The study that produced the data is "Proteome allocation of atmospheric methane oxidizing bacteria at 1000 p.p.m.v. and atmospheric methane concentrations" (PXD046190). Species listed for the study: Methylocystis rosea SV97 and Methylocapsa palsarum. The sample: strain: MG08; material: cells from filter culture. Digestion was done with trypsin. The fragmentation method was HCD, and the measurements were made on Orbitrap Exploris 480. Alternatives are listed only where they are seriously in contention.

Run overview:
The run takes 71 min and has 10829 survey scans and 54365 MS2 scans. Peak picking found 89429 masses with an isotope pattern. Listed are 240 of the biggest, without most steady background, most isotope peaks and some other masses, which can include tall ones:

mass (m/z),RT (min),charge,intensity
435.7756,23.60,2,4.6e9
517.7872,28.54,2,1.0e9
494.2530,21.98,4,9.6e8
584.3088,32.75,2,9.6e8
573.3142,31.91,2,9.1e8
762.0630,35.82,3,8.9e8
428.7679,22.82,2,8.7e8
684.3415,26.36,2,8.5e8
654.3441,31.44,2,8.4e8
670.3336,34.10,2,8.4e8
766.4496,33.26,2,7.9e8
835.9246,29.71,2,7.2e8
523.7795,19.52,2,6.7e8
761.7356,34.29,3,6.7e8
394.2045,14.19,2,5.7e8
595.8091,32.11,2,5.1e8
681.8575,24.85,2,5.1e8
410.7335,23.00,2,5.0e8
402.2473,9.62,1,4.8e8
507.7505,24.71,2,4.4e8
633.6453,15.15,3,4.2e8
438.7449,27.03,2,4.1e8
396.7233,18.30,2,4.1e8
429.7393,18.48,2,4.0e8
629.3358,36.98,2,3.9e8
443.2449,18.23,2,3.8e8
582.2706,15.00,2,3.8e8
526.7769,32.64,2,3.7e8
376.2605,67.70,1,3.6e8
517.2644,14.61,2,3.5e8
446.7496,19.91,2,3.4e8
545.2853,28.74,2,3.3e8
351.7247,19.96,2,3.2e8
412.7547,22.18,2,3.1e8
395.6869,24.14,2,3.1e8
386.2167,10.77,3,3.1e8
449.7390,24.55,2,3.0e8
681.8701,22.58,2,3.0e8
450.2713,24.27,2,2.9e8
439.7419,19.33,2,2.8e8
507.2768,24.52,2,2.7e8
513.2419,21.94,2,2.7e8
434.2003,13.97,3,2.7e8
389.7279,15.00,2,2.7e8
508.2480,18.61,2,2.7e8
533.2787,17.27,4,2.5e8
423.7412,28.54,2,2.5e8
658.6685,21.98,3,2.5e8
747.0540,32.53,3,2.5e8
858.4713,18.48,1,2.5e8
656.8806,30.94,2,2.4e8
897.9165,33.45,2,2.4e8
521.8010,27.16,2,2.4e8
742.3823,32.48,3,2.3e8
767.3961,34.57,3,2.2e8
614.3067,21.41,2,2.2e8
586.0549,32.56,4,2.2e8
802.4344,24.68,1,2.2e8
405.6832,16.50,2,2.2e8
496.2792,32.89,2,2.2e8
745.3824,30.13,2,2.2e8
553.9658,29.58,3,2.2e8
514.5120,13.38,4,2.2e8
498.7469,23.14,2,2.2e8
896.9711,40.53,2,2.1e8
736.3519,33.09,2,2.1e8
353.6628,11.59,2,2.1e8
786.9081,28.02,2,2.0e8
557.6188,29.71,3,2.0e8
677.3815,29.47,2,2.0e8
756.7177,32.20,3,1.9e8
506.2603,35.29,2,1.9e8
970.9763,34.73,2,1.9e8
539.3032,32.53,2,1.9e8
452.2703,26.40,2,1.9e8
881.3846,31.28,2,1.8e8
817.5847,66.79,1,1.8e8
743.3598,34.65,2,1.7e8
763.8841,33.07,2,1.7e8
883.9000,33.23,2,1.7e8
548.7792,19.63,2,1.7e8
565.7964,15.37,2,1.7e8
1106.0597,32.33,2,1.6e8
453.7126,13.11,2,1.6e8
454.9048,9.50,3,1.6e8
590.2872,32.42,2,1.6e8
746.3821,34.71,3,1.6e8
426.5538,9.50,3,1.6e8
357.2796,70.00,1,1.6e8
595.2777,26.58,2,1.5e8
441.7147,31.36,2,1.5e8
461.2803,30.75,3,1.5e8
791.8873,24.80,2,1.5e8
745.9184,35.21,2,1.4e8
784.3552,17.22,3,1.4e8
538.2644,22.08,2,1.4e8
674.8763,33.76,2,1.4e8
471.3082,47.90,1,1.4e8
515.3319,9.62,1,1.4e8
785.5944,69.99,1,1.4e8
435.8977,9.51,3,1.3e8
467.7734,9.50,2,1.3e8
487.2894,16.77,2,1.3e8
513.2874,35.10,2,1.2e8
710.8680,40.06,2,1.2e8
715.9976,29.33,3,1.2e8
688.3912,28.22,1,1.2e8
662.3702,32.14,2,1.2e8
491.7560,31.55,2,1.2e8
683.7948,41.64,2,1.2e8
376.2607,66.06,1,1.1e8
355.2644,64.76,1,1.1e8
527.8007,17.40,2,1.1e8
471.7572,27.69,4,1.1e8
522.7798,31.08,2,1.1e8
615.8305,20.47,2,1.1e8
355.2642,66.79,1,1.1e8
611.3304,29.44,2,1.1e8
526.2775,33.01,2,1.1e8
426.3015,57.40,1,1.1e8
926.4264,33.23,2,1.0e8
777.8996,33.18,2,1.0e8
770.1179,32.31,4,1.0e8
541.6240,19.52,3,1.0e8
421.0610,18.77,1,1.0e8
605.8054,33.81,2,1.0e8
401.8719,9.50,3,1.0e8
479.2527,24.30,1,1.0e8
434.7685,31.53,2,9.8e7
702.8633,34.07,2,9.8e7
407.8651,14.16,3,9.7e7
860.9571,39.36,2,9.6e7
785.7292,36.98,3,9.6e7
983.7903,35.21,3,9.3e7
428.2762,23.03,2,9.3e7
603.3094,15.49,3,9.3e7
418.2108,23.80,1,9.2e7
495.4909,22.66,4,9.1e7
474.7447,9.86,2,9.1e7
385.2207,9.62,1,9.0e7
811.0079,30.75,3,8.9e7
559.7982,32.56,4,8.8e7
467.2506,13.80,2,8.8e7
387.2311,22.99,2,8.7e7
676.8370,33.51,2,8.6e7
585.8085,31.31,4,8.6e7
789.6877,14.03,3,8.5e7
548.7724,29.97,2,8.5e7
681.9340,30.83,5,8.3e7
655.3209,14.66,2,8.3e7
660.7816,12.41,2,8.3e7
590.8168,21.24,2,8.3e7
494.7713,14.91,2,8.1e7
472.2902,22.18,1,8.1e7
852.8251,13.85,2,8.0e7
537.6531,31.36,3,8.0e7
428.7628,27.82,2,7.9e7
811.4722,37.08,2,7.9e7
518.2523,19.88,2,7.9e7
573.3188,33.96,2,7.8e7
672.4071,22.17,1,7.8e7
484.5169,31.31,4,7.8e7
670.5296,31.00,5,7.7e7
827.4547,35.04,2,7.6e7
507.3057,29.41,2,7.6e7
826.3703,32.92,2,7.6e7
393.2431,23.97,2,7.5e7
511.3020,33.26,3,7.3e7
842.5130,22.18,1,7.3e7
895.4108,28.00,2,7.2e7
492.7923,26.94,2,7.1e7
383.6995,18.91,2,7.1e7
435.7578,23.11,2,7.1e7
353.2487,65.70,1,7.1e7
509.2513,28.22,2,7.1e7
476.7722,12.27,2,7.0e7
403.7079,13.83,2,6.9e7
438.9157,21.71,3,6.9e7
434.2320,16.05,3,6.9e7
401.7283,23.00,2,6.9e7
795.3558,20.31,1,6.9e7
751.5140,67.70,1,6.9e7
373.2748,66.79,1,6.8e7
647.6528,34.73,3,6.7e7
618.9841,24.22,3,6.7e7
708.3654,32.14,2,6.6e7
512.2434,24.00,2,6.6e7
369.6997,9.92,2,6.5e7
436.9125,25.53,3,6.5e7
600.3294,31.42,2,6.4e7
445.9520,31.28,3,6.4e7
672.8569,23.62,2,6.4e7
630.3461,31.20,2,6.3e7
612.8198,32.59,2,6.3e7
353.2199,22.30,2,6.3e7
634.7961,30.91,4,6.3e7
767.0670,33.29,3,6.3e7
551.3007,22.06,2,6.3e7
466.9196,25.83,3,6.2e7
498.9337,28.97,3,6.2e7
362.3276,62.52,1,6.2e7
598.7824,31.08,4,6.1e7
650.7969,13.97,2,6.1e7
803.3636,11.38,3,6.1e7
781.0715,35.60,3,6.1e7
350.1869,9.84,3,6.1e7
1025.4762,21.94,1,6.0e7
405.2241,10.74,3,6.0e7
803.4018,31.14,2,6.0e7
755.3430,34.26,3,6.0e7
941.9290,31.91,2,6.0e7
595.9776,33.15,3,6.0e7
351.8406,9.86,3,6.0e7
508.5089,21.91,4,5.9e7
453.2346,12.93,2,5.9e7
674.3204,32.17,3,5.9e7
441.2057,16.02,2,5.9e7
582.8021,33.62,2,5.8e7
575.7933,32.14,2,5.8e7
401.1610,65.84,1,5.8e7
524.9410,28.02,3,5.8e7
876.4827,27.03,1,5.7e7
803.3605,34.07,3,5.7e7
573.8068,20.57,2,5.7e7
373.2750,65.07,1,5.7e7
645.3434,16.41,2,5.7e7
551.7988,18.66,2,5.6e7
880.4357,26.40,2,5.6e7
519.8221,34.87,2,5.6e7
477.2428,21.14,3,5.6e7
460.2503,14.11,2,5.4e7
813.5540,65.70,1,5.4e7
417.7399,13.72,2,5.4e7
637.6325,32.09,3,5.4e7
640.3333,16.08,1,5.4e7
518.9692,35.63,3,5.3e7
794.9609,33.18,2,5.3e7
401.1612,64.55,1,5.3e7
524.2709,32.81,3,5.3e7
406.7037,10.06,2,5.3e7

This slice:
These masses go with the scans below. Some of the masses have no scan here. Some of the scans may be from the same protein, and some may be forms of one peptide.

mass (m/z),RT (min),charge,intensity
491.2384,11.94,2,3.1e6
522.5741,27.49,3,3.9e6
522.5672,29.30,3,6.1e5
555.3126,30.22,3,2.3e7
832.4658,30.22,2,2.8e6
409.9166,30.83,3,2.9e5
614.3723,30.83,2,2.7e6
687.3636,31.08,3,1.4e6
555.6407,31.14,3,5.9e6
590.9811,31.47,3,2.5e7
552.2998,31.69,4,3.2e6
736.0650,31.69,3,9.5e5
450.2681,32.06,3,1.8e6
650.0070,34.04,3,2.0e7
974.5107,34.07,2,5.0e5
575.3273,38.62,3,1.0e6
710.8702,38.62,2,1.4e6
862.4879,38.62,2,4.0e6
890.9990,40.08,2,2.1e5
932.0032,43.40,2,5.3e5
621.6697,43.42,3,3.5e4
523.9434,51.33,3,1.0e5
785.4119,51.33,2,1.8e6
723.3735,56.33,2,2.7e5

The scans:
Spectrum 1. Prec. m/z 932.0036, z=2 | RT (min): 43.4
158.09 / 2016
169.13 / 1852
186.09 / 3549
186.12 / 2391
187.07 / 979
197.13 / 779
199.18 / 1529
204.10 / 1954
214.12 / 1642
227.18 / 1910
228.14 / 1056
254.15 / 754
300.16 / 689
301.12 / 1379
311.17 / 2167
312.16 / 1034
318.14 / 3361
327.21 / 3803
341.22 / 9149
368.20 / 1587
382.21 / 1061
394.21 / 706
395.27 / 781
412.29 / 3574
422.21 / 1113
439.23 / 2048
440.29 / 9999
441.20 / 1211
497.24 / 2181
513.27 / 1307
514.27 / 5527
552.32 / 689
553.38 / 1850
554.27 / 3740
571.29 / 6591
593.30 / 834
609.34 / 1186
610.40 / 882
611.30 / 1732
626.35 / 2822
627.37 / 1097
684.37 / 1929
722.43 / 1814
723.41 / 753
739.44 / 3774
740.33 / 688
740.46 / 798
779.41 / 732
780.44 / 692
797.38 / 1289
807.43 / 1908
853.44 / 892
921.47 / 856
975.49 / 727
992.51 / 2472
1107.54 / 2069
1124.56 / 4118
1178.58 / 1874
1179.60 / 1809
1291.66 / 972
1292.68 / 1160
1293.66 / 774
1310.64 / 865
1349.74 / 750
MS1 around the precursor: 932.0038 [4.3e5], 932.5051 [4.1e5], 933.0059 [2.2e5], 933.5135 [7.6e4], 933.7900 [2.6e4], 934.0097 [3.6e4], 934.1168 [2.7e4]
Ions assigned:
mz,ion
204.10,y2 +AN
318.14,y3 +N
514.27,y5 +PV
571.29,y6 +G
684.37,y7 +L
1124.56,y11
1310.64,y13 +GE
227.18,b2 +II
341.22,b3 +N
440.29,b4 +V
553.38,b5 +I
610.40,b6 +G
739.44,b7 +E
1349.74,b13
186.09,y2-H2O
187.07,y2-NH3
301.12,y3-NH3
497.24,y5-NH3
1107.54,y11-NH3
199.18,a2
412.29,a4
169.13,int PV-CO
186.12,int NV-CO
197.13,int PV
214.12,int NV
228.14,int IN
254.15,int GPV
300.16,int IGE
311.17,int PVN
312.16,int PVD
327.21,int INV
368.20,int GPVN
382.21,int PVNA
441.20,int EPVD
611.30,int PVDELG
Best hit: IINVIGEPVDELGPVNAN
ID confidence: very high
Protein: ATP synthase subunit beta (atpD, A0A1I4AJR2)

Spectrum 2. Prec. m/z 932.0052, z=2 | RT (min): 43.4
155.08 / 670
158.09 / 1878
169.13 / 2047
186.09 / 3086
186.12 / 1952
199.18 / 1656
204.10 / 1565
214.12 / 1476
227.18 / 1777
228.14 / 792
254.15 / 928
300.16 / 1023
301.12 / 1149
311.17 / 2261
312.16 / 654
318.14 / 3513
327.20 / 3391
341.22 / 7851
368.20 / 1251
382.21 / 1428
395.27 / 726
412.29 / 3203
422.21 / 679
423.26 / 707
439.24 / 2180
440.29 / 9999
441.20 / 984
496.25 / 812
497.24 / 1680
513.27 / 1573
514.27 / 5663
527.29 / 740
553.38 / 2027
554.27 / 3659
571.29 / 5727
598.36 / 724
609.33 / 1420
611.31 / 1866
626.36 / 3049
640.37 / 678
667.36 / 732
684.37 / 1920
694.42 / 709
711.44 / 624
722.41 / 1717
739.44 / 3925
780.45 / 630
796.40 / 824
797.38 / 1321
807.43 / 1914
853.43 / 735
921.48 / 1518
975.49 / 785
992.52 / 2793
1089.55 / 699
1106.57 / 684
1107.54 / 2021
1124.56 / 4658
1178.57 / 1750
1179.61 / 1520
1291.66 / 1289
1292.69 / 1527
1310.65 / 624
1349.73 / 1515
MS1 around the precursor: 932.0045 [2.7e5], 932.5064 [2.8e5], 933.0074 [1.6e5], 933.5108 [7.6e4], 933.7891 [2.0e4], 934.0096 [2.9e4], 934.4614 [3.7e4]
Same precursor as scan 1 and at about the same time. Recurring here: that scan's b13, y2, y3, y5, y6, y7, y11 and y13.
Ions assigned:
mz,ion
204.10,y2 +AN
318.14,y3 +N
514.27,y5 +PV
571.29,y6 +G
684.37,y7 +L
1124.56,y11
1310.65,y13 +GE
227.18,b2 +II
341.22,b3 +N
440.29,b4 +V
553.38,b5 +I
739.44,b7 +GE
1179.61,b11
1292.69,b12 +L
1349.73,b13 +G
186.09,y2-H2O
301.12,y3-NH3
497.24,y5-NH3
554.27,y6-NH3
667.36,y7-NH3
796.40,y8-NH3
1106.57,y11-H2O
1107.54,y11-NH3
423.26,b4-NH3
722.41,b7-NH3
199.18,a2
412.29,a4
711.44,a7
155.08,int GP
186.12,int NV-CO
214.12,int NV
228.14,int IN
254.15,int GPV
300.16,int IGE
311.17,int PVN
327.20,int INV
368.20,int GPVN
382.21,int PVNA
441.20,int EPVD
611.31,int PVDELG
Best hit: IINVIGEPVDELGPVNAN
ID confidence: very high
Protein: ATP synthase subunit beta (atpD, A0A1I4AJR2)

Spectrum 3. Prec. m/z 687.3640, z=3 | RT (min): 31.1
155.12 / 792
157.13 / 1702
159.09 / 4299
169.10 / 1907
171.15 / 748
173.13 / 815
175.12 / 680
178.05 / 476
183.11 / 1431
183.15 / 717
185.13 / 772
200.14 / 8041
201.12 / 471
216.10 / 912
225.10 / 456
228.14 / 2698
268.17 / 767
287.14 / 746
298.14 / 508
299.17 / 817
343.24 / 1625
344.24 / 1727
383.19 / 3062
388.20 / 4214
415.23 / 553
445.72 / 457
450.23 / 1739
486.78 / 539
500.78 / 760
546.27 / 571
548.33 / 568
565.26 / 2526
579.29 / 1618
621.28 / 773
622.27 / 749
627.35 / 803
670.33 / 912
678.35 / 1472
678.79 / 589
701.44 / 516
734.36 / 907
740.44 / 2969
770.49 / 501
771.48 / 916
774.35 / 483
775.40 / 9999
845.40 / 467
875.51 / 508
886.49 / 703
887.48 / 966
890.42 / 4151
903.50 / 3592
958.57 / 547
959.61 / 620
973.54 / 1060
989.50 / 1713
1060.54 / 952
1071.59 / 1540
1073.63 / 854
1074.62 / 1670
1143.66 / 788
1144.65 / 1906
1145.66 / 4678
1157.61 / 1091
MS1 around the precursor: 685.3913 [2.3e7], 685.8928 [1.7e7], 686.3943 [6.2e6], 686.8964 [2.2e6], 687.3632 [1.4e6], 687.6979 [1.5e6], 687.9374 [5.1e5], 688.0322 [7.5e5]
Ions assigned:
mz,ion
175.12,y1 +R
450.23,y4 +STS
565.26,y5 +D
678.35,y6 +L
775.40,y7 +P
388.20,y7++
890.42,y8 +D
445.72,y8++
989.50,y9 +V
1060.54,y10 +A
579.29,y11++ +P
185.13,b2 +AI
627.35,b6
740.44,b7 +I
903.50,b8 +Y
500.78,b9++ +P
1071.59,b10 +A
157.13,a2
875.51,a8
169.10,int PA
268.17,int PAV
383.19,int PAVD
Best hit: AIAEK(+57.02)GIYPAVDPLDSTSR
ID confidence: low
Other contenders: AIAE(+57.02)KGIYPAVDPLDSTSR (very low)
Protein: ATP synthase subunit beta (atpD, A0A1I4AJR2), if the peptide is right

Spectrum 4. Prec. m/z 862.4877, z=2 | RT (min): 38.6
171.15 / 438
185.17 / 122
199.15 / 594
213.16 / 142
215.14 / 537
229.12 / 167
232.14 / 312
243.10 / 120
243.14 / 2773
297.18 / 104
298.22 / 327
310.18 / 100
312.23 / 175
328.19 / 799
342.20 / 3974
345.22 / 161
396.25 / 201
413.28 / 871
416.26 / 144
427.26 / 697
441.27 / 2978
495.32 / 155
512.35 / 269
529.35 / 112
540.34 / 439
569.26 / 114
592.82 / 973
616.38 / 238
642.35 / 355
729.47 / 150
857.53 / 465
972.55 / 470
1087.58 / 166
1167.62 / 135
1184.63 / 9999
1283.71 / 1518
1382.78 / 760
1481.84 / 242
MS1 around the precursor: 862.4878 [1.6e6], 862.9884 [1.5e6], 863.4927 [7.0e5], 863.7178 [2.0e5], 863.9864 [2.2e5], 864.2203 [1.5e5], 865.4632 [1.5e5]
Ions assigned:
mz,ion
232.14,y2 +GR
345.22,y3 +I
416.26,y4 +A
529.35,y5 +L
616.38,y6 +S
729.47,y7 +L
857.53,y8 +Q
972.55,y9 +D
1087.58,y10 +D
1184.63,y11 +P
592.82,y11++
1283.71,y12 +V
642.35,y12++
1382.78,y13 +V
1481.84,y14 +V
243.14,b2 +IE
342.20,b3 +V
441.27,b4 +V
540.34,b5 +V
215.14,a2
413.28,a4
512.35,a5
171.15,int VV-CO
199.15,int VV
229.12,int EV
298.22,int VVV
328.19,int EVV
427.26,int EVVV
569.26,int PDDQL
Best hit: IEVVVPDDQLSLAIGR
ID confidence: very high
Protein: Transcription termination/antitermination protein NusA (nusA, A0A1I3YTY1)

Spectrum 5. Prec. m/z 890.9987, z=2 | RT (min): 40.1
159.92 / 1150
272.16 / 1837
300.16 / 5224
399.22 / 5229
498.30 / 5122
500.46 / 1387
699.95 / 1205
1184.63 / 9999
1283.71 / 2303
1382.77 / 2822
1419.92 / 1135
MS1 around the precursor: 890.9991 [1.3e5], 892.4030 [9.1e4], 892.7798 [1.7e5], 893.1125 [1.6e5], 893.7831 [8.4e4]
Ions assigned:
mz,ion
1184.63,y11
1283.71,y12 +V
1382.77,y13 +V
300.16,b2 +IE(+57.02)
399.22,b3 +V
498.30,b4 +V
272.16,a2
Best hit: IE(+57.02)VVVPDDQLSLAIGR
ID confidence: low
Protein: Transcription termination/antitermination protein NusA (nusA, A0A1I3YTY1), if the peptide is right

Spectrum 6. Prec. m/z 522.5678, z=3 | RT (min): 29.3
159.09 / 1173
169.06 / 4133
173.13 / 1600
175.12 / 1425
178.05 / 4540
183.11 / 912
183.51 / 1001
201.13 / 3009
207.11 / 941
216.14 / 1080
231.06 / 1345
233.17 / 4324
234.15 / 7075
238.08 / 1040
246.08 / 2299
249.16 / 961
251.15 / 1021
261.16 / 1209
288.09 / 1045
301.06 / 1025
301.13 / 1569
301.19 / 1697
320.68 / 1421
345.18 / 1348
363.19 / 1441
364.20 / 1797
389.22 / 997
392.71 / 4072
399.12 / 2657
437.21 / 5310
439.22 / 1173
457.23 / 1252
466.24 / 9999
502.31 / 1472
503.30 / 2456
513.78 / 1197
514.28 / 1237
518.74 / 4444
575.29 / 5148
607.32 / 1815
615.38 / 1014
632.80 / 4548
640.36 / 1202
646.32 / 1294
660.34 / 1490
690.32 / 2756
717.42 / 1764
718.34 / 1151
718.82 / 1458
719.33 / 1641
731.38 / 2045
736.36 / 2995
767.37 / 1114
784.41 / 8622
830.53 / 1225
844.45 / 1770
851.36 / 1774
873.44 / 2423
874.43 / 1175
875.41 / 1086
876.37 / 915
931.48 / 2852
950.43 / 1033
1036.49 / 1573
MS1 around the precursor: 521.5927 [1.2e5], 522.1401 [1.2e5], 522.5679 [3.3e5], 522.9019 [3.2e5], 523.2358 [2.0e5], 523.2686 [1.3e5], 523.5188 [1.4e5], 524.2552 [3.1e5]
Ions assigned:
mz,ion
234.15,y2 +SK
363.19,y3 +E
607.32,y5 +MI
736.36,y6 +E
437.21,y7++ +H
1036.49,y8 +Y
518.74,y8++
575.29,y9++ +L
632.80,y10++ +D
690.32,y11++ +N(+0.98)
718.82,y12++ +G
216.14,y2-H2O
345.18,y3-H2O
718.34,y6-H2O
719.33,y6-NH3
169.06,b2-H2O
399.12,b4-H2O
Best hit: EGN(+0.98)DLYHEMIESK
ID confidence: high
Protein: ATP synthase subunit beta (atpD, A0A1I4AJR2)

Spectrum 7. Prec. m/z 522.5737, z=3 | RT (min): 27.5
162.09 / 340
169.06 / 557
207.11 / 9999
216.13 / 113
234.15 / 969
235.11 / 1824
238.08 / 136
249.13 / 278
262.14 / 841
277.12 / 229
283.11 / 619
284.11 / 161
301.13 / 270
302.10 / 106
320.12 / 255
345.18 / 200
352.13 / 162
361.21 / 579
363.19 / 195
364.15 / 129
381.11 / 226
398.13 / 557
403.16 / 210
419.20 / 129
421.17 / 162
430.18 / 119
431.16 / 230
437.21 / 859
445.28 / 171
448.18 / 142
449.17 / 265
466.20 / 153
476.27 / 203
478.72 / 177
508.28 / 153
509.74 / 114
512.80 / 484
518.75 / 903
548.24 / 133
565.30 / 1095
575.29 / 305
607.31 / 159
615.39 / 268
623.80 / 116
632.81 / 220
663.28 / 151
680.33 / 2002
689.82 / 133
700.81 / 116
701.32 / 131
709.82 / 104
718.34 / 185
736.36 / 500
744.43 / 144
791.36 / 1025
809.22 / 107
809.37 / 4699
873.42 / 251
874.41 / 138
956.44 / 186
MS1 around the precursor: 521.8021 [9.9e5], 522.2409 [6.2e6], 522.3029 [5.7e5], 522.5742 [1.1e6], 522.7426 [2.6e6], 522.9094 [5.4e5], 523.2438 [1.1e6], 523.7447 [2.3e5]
Ions assigned:
mz,ion
234.15,y2 +SK
363.19,y3 +E
476.27,y4 +I
607.31,y5 +M
736.36,y6 +E
873.42,y7 +H
437.21,y7++
518.75,y8++ +Y
575.29,y9++ +L
632.81,y10++ +D
689.82,y11++ +N
216.13,y2-H2O
345.18,y3-H2O
509.74,y8-H2O++
623.80,y10-H2O++
709.82,y12-NH3++
169.06,b2-H2O
283.11,b3-H2O
398.13,b4-H2O
430.18,int YHE
Best hit: EGNDLYHEMIESK isolated at M+1
ID confidence: very high
Protein: ATP synthase subunit beta (atpD, A0A1I4AJR2)

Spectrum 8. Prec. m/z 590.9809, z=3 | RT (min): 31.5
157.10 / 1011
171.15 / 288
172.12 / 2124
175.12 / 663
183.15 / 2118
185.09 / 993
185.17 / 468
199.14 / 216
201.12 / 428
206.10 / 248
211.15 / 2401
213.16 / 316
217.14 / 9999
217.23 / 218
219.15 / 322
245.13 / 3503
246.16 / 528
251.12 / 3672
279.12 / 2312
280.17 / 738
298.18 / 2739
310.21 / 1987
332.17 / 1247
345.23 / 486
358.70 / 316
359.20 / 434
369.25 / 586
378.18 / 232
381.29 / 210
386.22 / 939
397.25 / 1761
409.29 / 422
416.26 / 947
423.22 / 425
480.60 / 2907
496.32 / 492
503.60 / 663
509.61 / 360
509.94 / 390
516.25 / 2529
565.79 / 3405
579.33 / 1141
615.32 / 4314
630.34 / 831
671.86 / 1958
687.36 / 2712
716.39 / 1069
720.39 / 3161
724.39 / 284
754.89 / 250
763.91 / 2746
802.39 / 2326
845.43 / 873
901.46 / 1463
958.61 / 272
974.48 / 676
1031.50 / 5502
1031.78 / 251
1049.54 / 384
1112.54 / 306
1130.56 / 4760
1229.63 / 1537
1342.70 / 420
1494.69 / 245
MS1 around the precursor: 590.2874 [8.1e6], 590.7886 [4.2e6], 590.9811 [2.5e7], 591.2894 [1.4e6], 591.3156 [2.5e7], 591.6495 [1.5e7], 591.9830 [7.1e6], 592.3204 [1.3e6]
Ions assigned:
mz,ion
175.12,y1 +R
246.16,y2 +A
345.23,y3 +V
1229.63,y11
615.32,y11++
1342.70,y12 +L
671.86,y12++
720.39,y13++ +P
480.60,y13+++
763.91,y14++ +S
509.61,y14+++
245.13,b2 +ML
332.17,b3 +S
754.89,y14-H2O++
217.14,a2
280.17,int LSP-H2O
298.18,int LSP
509.94,y14+++ iso1
Best hit: MLSPLIVGEEHYGVAR
ID confidence: low
Other contenders: MLSPLVIGEEHYGVAR (very low)
Protein: ATP synthase subunit beta (atpD, A0A1I4AJR2), if the peptide is right

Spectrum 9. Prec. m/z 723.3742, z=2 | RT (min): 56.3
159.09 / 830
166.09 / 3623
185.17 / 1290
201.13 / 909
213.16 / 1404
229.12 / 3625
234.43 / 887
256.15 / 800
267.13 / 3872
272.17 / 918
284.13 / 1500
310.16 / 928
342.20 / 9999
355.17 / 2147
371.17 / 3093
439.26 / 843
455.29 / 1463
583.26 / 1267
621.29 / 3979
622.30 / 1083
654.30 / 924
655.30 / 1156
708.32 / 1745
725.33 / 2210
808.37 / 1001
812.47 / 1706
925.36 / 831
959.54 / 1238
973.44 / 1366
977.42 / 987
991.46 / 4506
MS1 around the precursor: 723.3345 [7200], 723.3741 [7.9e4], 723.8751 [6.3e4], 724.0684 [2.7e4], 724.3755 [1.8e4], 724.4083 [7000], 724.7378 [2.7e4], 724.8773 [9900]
Ions assigned:
mz,ion
166.09,y1 +F
267.13,y2 +T
621.29,y6
708.32,y7 +S
991.46,y9 +PW
229.12,b2 +ID
342.20,b3 +I
455.29,b4 +I
201.13,a2
355.17,int PDAA
371.17,int PWS
439.26,int DIIP
583.26,int PWSPD
159.09,imm W
Best hit: IDIIPWSPDAATF
ID confidence: very high
Protein: Transcription termination/antitermination protein NusA (nusA, A0A1I3YTY1)

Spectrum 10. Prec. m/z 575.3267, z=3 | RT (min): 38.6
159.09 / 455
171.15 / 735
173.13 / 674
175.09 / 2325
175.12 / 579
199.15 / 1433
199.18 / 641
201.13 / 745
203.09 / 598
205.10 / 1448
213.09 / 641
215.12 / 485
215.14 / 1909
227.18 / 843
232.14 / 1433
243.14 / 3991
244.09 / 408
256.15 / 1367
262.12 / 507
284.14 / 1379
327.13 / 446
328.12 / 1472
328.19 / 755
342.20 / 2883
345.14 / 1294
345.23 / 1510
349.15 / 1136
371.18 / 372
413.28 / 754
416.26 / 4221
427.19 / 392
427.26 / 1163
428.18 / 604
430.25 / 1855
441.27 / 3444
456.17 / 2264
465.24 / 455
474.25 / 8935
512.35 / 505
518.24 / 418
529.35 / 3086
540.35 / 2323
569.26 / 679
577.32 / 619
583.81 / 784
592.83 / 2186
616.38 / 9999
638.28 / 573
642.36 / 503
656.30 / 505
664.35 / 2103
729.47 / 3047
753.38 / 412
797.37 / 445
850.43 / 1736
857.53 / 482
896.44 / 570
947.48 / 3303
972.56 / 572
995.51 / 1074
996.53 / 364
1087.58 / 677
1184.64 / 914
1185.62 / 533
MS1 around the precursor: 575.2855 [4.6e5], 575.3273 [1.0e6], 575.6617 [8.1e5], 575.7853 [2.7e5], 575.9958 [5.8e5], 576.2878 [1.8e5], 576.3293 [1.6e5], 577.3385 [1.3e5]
Same neutral mass as scan 4, in a different charge state and at about the same time. The peaks in common include that scan's y6, y7, y8, y9, y10, y11, y11++ and y12++.
Ions assigned:
mz,ion
175.12,y1 +R
232.14,y2 +G
345.23,y3 +I
416.26,y4 +A
529.35,y5 +L
616.38,y6 +S
729.47,y7 +L
857.53,y8 +Q
972.56,y9 +D
1087.58,y10 +D
1184.64,y11 +P
592.83,y11++
642.36,y12++ +V
243.14,b2 +IE
342.20,b3 +V
441.27,b4 +V
540.35,b5 +V
995.51,b9
215.12,y2-NH3
583.81,y11-H2O++
215.14,a2
413.28,a4
512.35,a5
171.15,int VV-CO
173.13,int LS-CO
199.15,int VV
201.13,int LS
213.09,int PD
244.09,int DQ
328.12,int PDD
427.26,int EVVV
456.17,int PDDQ
656.30,int PDDQLS
Best hit: IEVVVPDDQLSLAIGR
ID confidence: very high
Protein: Transcription termination/antitermination protein NusA (nusA, A0A1I3YTY1)

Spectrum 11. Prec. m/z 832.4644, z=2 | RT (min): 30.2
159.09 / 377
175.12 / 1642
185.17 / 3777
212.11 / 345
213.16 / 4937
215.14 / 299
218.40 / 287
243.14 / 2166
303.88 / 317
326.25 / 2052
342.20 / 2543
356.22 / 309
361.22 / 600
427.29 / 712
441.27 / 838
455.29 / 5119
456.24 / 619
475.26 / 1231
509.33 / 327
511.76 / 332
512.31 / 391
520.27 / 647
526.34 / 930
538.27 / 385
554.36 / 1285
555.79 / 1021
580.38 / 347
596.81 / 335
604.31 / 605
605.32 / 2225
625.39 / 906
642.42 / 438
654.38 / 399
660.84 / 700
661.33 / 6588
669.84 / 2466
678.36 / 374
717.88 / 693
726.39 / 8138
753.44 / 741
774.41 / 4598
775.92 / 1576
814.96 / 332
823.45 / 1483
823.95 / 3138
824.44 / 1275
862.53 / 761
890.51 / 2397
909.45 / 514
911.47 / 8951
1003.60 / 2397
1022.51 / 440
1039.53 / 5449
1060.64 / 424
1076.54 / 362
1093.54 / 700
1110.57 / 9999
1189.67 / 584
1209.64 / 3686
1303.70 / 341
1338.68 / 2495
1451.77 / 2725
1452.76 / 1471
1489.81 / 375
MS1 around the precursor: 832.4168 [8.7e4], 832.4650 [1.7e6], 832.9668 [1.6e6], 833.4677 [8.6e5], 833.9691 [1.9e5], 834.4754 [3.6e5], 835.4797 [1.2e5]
Ions assigned:
mz,ion
175.12,y1 +R
361.22,y3 +SV
475.26,y4 +N
604.31,y5 +E
661.33,y6 +G
774.41,y7 +L
911.47,y8 +H
456.24,y8++
1039.53,y9 +Q
520.27,y9++
1110.57,y10 +A
555.79,y10++
1209.64,y11 +V
605.32,y11++
1338.68,y12 +E
669.84,y12++
1451.77,y13 +L
726.39,y13++
775.92,y14++ +V
213.16,b2 +LV
326.25,b3 +L
455.29,b4 +E
554.36,b5 +V
625.39,b6 +A
890.51,b8 +QH
1003.60,b9 +L
1189.67,b11 +GE
1303.70,b12 +N
1489.81,b14 +SV
1022.51,y9-NH3
1093.54,y10-NH3
596.81,y11-NH3++
660.84,y12-H2O++
717.88,y13-NH3++
185.17,a2
427.29,a4
823.45,precursor-H2O++
823.95,precursor-NH3++
215.14,int LE-CO
243.14,int LE
342.20,int VLE
441.27,int VLEV
Best hit: LVLEVAQHLGENSVR
ID confidence: very high
Protein: ATP synthase subunit beta (atpD, A0A1I4AJR2)

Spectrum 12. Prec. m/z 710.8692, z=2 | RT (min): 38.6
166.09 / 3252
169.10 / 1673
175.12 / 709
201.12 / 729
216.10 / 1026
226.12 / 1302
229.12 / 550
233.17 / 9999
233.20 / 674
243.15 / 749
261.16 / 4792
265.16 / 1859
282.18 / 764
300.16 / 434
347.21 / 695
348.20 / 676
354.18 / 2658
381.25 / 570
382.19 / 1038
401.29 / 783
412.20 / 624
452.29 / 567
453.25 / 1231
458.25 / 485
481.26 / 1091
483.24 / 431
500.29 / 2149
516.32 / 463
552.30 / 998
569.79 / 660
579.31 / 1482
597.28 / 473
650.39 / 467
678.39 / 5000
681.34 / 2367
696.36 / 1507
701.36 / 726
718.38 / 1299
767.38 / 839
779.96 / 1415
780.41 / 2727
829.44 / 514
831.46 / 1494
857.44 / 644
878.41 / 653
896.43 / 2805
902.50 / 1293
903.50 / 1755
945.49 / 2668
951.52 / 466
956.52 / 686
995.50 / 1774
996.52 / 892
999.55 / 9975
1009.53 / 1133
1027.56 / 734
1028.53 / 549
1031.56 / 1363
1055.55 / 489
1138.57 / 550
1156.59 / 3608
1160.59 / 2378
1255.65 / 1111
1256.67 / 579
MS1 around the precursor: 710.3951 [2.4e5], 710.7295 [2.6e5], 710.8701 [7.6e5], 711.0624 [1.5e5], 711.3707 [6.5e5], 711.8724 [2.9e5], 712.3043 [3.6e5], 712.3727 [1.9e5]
Ions assigned:
mz,ion
166.09,y1 +F
265.16,y2 +V
701.36,y6
945.49,y8 +PF
1160.59,y10 +SQ
261.16,b2 +FL
348.20,b3 +S
857.44,b7
956.52,b8 +V
1027.56,b9 +A
1156.59,b10 +E
1255.65,b11 +V
1055.55,y9-H2O
1256.67,y11-NH3
243.15,b2-H2O
458.25,b4-H2O
1009.53,b9-H2O
1138.57,b10-H2O
569.79,b10-H2O++
233.17,a2
829.44,a7
999.55,a9
300.16,int VAE
382.19,int PFH
481.26,int PFHV
552.30,int PFHVA
681.34,int PFHVAE
Best hit: FLSQPFHVAEVF
ID confidence: very high
Protein: ATP synthase subunit beta (atpD, A0A1I4AJR2)

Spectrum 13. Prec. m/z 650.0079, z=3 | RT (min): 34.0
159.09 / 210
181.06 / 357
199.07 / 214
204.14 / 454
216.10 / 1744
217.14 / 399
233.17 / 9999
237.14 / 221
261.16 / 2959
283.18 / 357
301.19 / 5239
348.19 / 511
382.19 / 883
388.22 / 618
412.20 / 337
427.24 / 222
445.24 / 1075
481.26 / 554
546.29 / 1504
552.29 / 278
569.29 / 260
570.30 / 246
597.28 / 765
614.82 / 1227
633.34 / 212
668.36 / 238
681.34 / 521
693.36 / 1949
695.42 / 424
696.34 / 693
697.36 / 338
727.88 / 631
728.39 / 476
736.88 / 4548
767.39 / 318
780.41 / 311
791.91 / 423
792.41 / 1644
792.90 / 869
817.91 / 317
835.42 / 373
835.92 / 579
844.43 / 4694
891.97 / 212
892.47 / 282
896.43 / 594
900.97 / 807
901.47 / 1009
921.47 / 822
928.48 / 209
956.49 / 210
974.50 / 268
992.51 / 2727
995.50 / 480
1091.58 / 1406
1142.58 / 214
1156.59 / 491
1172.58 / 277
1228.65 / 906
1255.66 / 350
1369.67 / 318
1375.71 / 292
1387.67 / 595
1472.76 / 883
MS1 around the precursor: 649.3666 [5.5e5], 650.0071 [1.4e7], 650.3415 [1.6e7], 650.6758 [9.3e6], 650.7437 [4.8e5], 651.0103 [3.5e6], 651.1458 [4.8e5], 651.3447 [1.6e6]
Compared with scan 12, this peptide measures about 527.28 Da heavier. The peaks in common include scan 12's b2, b3, b10 and b11. Moved by the same mass: scan 12's y1 to 693.36 (y7 here), y6 to 1228.65 (y12 here), y8 to 1472.76 (y14 here).
Ions assigned:
mz,ion
204.14,y2 +GK
301.19,y3 +P
388.22,y4 +S
445.24,y5 +G
546.29,y6 +T
693.36,y7 +F
921.47,y9 +EV
992.51,y10 +A
1091.58,y11 +V
1228.65,y12 +H
614.82,y12++
1375.71,y13 +F
1472.76,y14 +P
736.88,y14++
844.43,y16++ +SQ
900.97,y17++ +L
261.16,b2 +FL
348.19,b3 +S
1156.59,b10
1255.66,b11 +V
283.18,y3-H2O
427.24,y5-H2O
974.50,y10-H2O
727.88,y14-H2O++
791.91,y15-H2O++
835.42,y16-H2O++
835.92,y16-NH3++
891.97,y17-H2O++
233.17,a2
216.10,int SQ
237.14,int HV
382.19,int PFH
481.26,int PFHV
552.29,int PFHVA
681.34,int PFHVAE
892.47,y17-H2O++ iso1
901.47,y17++ iso1
Best hit: FLSQPFHVAEVFTGSPGK
ID confidence: very high
Protein: ATP synthase subunit beta (atpD, A0A1I4AJR2)

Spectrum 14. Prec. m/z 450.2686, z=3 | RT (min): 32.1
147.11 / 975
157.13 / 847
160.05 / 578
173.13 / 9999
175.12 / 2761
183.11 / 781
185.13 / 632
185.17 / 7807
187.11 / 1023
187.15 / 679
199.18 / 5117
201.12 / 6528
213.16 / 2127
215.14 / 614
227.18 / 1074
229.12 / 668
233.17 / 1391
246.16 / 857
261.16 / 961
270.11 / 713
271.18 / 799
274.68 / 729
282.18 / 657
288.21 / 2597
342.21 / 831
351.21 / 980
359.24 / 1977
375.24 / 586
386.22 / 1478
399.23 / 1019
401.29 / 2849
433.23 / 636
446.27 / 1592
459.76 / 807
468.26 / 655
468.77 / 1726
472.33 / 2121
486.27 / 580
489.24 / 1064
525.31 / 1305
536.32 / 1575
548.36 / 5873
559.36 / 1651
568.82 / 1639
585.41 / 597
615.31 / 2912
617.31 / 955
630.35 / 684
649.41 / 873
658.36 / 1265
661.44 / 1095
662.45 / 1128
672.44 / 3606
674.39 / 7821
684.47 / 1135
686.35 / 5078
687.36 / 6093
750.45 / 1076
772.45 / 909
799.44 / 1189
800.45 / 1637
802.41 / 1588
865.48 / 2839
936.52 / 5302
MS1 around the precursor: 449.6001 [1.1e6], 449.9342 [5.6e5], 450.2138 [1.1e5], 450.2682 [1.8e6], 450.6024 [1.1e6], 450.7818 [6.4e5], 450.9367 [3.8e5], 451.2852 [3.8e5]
Ions assigned:
mz,ion
147.11,y1 +K
351.21,y3 +GF
536.32,y4 +K(+57.02)
649.41,y5 +I
750.45,y6 +T
865.48,y7 +D
936.52,y8 +A
468.77,y8++
525.31,y9++ +L
568.82,y10++ +S
213.16,b2 +LV
459.76,y8-H2O++
282.18,b3-H2O
185.17,a2
Best hit: LVSLADTIK(+57.02)GFK
ID confidence: moderate
Other contenders: LVSLADTIKGFK(+57.02) (very low)
Protein: ATP synthase subunit beta (atpD, A0A1I4AJR2), if the peptide is right

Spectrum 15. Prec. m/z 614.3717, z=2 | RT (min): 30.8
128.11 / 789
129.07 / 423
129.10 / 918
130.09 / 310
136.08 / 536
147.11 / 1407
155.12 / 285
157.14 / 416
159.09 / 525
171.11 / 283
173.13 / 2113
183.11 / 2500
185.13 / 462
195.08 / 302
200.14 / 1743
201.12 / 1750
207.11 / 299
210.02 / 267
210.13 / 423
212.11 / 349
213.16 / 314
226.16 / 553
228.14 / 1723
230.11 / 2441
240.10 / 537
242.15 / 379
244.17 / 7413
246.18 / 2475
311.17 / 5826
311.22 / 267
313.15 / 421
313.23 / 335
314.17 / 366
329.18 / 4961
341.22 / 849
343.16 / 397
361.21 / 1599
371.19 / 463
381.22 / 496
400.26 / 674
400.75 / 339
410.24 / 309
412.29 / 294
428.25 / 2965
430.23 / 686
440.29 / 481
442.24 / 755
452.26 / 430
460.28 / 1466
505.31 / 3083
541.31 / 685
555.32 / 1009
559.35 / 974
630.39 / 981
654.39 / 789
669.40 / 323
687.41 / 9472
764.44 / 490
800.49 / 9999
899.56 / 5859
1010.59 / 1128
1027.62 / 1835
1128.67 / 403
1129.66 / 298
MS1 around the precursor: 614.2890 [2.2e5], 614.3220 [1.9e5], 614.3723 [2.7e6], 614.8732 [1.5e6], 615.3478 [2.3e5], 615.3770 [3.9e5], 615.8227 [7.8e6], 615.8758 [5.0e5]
Ions assigned:
mz,ion
147.11,y1 +K
246.18,y2 +V
361.21,y3 +D
460.28,y4 +V
559.35,y5 +V
630.39,y6 +A
687.41,y7 +G
800.49,y8 +I
400.75,y8++
899.56,y9 +V
1027.62,y10 +Q
1128.67,y11 +T
201.12,b2 +VT
329.18,b3 +Q
428.25,b4 +V
669.40,b7 +IGA
129.10,y1-H2O
130.09,y1-NH3
1010.59,y10-NH3
505.31,y10-H2O++
183.11,b2-H2O
311.17,b3-H2O
410.24,b4-H2O
173.13,a2
400.26,a4
129.07,int GA
171.11,int IG
200.14,int QV-CO
212.11,int TQ-H2O
213.16,int VI
228.14,int QV
230.11,int TQ
242.15,int IGA
314.17,int VVD
341.22,int QVI
Best hit: VTQVIGAVVDVK
ID confidence: very high
Protein: ATP synthase subunit beta (atpD, A0A1I4AJR2)

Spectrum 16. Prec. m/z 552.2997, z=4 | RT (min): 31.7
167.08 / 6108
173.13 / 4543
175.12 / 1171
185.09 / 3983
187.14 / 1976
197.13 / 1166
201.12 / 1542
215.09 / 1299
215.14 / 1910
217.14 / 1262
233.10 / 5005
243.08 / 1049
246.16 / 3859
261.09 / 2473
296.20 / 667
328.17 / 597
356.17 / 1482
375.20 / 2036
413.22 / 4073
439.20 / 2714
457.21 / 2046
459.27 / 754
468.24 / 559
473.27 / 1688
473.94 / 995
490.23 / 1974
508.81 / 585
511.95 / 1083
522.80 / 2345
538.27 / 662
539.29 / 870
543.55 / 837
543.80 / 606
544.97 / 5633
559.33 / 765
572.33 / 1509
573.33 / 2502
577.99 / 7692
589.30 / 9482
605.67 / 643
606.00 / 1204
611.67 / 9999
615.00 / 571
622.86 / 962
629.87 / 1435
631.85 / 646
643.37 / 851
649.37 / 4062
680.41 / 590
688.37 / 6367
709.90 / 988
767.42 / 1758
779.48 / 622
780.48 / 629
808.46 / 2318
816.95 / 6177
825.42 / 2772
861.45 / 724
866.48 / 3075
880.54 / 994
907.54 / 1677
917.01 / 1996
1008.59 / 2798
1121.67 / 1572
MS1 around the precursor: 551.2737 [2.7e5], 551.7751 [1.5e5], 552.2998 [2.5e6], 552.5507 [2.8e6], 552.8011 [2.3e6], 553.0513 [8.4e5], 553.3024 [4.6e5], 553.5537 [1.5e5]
Ions assigned:
mz,ion
175.12,y1 +R
246.16,y2 +A
375.20,y3 +E
490.23,y4 +D
589.30,y5 +V
688.37,y6 +V
825.42,y7 +H
413.22,y7++
631.85,y11++
709.90,y12++ +R
767.42,y13++ +D
511.95,y13+++
816.95,y14++ +V
544.97,y14+++
866.48,y15++ +V
577.99,y15+++
917.01,y16++ +T
611.67,y16+++
649.37,y17+++ +L
261.09,b2 +EM
468.24,y8-H2O++
243.08,b2-H2O
356.17,b3-H2O
457.21,b4-H2O
233.10,a2
173.13,int TV-CO
187.14,int LT-CO
197.13,int PV
201.12,int TV
215.14,int LT
Best hit: EMLTVVDRPVLQHVVDEAR
ID confidence: very high
Protein: UTP--glucose-1-phosphate uridylyltransferase (SAMN05444581_10624, A0A1I3YKZ0)

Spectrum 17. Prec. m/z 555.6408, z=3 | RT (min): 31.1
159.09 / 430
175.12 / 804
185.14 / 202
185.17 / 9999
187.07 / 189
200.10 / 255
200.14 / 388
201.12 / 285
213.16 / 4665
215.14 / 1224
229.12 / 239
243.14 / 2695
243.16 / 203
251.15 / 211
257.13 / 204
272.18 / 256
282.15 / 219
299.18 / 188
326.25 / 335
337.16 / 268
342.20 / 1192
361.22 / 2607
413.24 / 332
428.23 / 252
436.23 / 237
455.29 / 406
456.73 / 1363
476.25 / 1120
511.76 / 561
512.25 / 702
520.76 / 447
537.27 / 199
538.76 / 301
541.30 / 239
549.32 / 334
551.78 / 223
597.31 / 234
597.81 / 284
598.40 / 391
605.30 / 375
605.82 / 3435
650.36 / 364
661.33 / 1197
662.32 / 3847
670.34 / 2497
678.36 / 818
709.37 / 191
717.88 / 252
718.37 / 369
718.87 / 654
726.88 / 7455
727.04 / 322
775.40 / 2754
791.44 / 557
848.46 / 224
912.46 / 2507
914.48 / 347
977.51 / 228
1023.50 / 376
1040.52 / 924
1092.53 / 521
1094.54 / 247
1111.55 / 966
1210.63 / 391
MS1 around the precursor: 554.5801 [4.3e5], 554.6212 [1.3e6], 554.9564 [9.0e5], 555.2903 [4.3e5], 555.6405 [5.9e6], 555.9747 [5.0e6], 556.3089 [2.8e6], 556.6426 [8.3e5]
Relative to scan 11, the neutral mass is about 0.99 Da heavier. Shared peaks include that scan's b2, b3, b4, y1 and y3. Moved by the same mass: that scan's y4 to 476.25, y5 to 605.30, y6 to 662.32, y7 to 775.40, y8 to 912.46.
Ions assigned:
mz,ion
175.12,y1 +R
361.22,y3 +SV
476.25,y4 +N(+0.98)
605.30,y5 +E
662.32,y6 +G
775.40,y7 +L
912.46,y8 +H
456.73,y8++
1040.52,y9 +Q
520.76,y9++
1111.55,y10 +A
1210.63,y11 +V
605.82,y11++
670.34,y12++ +E
726.88,y13++ +L
213.16,b2 +LV
326.25,b3 +L
455.29,b4 +E
511.76,y9-H2O++
512.25,y9-NH3++
1094.54,y10-NH3
661.33,y12-H2O++
717.88,y13-H2O++
718.37,y13-NH3++
185.17,a2
187.07,int GE
200.10,int AQ
201.12,int EV-CO
215.14,int LE-CO
229.12,int EV
243.14,int LE
251.15,int HL
299.18,int VAQ
337.16,int AQH
342.20,int VLE
413.24,int LEVA
Best hit: LVLEVAQHLGEN(+0.98)SVR
ID confidence: very high
Protein: ATP synthase subunit beta (atpD, A0A1I4AJR2)

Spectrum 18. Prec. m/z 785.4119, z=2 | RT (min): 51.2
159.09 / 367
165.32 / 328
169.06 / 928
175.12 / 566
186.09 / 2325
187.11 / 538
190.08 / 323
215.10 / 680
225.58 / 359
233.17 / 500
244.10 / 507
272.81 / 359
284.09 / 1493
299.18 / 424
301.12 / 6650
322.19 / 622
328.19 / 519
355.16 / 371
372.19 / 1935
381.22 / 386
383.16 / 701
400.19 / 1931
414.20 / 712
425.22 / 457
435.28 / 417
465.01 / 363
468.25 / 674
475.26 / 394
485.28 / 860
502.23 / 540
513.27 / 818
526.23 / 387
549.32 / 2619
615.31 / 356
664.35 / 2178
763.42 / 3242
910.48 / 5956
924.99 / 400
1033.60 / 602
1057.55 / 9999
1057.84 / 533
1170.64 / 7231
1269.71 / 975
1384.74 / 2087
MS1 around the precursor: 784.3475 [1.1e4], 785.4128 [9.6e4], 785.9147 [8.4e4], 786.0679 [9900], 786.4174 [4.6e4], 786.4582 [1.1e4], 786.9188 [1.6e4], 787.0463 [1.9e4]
Ions assigned:
mz,ion
175.12,y1 +R
322.19,y2 +F
435.28,y3 +I
549.32,y4 +N
664.35,y5 +D
763.42,y6 +V
910.48,y7 +F
1057.55,y8 +F
1170.64,y9 +L
1269.71,y10 +V
1384.74,y11 +D
186.09,b2 +GQ
301.12,b3 +D
400.19,b4 +V
513.27,b5 +L
169.06,b2-NH3
284.09,b3-NH3
383.16,b4-NH3
372.19,a4
485.28,a5
187.11,int DV-CO
215.10,int DV
244.10,int QD
475.26,int DVLF
Best hit: GQDVLFFVDNIFR
ID confidence: very high
Protein: ATP synthase subunit beta (atpD, A0A1I4AJR2)

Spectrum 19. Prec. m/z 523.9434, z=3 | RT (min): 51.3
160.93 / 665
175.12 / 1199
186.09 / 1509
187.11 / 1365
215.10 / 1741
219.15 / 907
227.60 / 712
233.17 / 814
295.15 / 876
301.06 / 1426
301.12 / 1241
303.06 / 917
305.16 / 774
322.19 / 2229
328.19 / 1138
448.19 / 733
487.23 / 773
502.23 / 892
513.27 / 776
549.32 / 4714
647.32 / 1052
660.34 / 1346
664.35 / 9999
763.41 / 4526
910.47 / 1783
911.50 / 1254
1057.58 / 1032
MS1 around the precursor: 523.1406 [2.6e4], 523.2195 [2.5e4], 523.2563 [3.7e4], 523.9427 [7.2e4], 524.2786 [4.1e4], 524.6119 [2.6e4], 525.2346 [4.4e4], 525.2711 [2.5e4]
The same neutral mass as scan 18, in a different charge state and at about the same time. Shared peaks include that scan's b3, b5, y1, y2, y4, y5, y6 and y7.
Ions assigned:
mz,ion
175.12,y1 +R
322.19,y2 +F
549.32,y4 +NI
664.35,y5 +D
763.41,y6 +V
910.47,y7 +F
186.09,b2 +GQ
301.12,b3 +D
513.27,b5 +VL
660.34,b6 +F
305.16,y2-NH3
647.32,y5-NH3
187.11,int DV-CO
215.10,int DV
328.19,int DVL
Best hit: GQDVLFFVDNIFR
ID confidence: very high
Protein: ATP synthase subunit beta (atpD, A0A1I4AJR2)

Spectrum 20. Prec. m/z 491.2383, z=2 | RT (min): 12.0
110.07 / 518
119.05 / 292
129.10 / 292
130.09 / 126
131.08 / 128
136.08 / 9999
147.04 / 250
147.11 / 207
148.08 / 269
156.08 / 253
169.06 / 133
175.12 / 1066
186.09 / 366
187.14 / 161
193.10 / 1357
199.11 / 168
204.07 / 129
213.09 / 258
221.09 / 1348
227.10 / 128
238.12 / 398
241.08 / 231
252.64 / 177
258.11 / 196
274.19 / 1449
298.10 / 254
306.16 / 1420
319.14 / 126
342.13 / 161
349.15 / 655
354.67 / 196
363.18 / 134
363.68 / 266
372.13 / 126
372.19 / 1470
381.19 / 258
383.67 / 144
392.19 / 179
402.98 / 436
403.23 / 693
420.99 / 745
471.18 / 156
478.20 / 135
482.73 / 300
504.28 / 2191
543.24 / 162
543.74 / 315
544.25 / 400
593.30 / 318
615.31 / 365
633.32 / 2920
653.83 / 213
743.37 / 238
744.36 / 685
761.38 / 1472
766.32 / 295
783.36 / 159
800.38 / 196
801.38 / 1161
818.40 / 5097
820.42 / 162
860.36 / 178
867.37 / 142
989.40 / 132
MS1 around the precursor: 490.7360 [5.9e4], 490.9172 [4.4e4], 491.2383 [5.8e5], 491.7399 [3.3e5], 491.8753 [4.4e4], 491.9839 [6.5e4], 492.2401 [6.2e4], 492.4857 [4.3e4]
Ions assigned:
mz,ion
175.12,y1 +R
274.19,y2 +V
403.23,y3 +E
504.28,y4 +T
252.64,y4++
633.32,y5 +E
761.38,y6 +Q
381.19,y6++
818.40,y7 +G
221.09,b2 +YG
349.15,b3 +Q
478.20,b4 +E
615.31,y5-H2O
743.37,y6-H2O
744.36,y6-NH3
372.19,y6-H2O++
801.38,y7-NH3
193.10,a2
482.73,precursor-NH3++
186.09,int GQ
258.11,int QE
136.08,imm Y
Best hit: YGQETEVR
ID confidence: very high
Protein: Transcription termination/antitermination protein NusA (nusA, A0A1I3YTY1)

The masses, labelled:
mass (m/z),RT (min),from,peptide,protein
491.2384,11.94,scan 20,YGQETEVR,nusA
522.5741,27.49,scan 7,EGNDLYHEMIESK isolated at M+1,atpD
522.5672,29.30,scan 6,EGN(+0.98)DLYHEMIESK,atpD
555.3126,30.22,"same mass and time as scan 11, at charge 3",LVLEVAQHLGENSVR,atpD
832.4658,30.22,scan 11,LVLEVAQHLGENSVR,atpD
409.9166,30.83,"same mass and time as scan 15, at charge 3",VTQVIGAVVDVK,atpD
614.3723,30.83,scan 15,VTQVIGAVVDVK,atpD
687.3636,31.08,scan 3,AIAEK(+57.02)GIYPAVDPLDSTSR (only a guess),"atpD, if the peptide is right"
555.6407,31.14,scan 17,LVLEVAQHLGEN(+0.98)SVR,atpD
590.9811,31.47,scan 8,MLSPLIVGEEHYGVAR (only a guess),"atpD, if the peptide is right"
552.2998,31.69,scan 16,EMLTVVDRPVLQHVVDEAR,UTP--glucose-1-phosphate uridylyltransferase (A0A1I3YKZ0)
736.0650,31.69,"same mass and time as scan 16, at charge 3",EMLTVVDRPVLQHVVDEAR,UTP--glucose-1-phosphate uridylyltransferase (A0A1I3YKZ0)
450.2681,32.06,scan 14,LVSLADTIK(+57.02)GFK (uncertain),"atpD, if the peptide is right"
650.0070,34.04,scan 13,FLSQPFHVAEVFTGSPGK,atpD
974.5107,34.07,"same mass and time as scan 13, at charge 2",FLSQPFHVAEVFTGSPGK,atpD
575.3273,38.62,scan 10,IEVVVPDDQLSLAIGR,nusA
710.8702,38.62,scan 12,FLSQPFHVAEVF,atpD
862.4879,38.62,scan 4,IEVVVPDDQLSLAIGR,nusA
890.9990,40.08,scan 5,IE(+57.02)VVVPDDQLSLAIGR (only a guess),"nusA, if the peptide is right"
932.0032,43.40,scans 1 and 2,IINVIGEPVDELGPVNAN,atpD
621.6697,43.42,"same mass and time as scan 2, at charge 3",IINVIGEPVDELGPVNAN,atpD
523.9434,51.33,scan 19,GQDVLFFVDNIFR,atpD
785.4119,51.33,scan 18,GQDVLFFVDNIFR,atpD
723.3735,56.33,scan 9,IDIIPWSPDAATF,nusA

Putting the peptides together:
- Scans 1, 2, 6, 7, 11, 12, 13, 15, 17, 18 and 19: 7 peptides of ATP synthase subunit beta (atpD, A0A1I4AJR2). These scans cover residues 13-24, 45-59, 94-111, 192-204, 253-265 and 418-435 of its 483 residues. Scans 3, 8 and 14 may belong here too.
- Scans 4, 9, 10 and 20: 3 peptides of Transcription termination/antitermination protein NusA (nusA, A0A1I3YTY1). These scans cover residues 44-51, 275-287 and 309-324 of its 535 residues. Scan 5 may belong here too.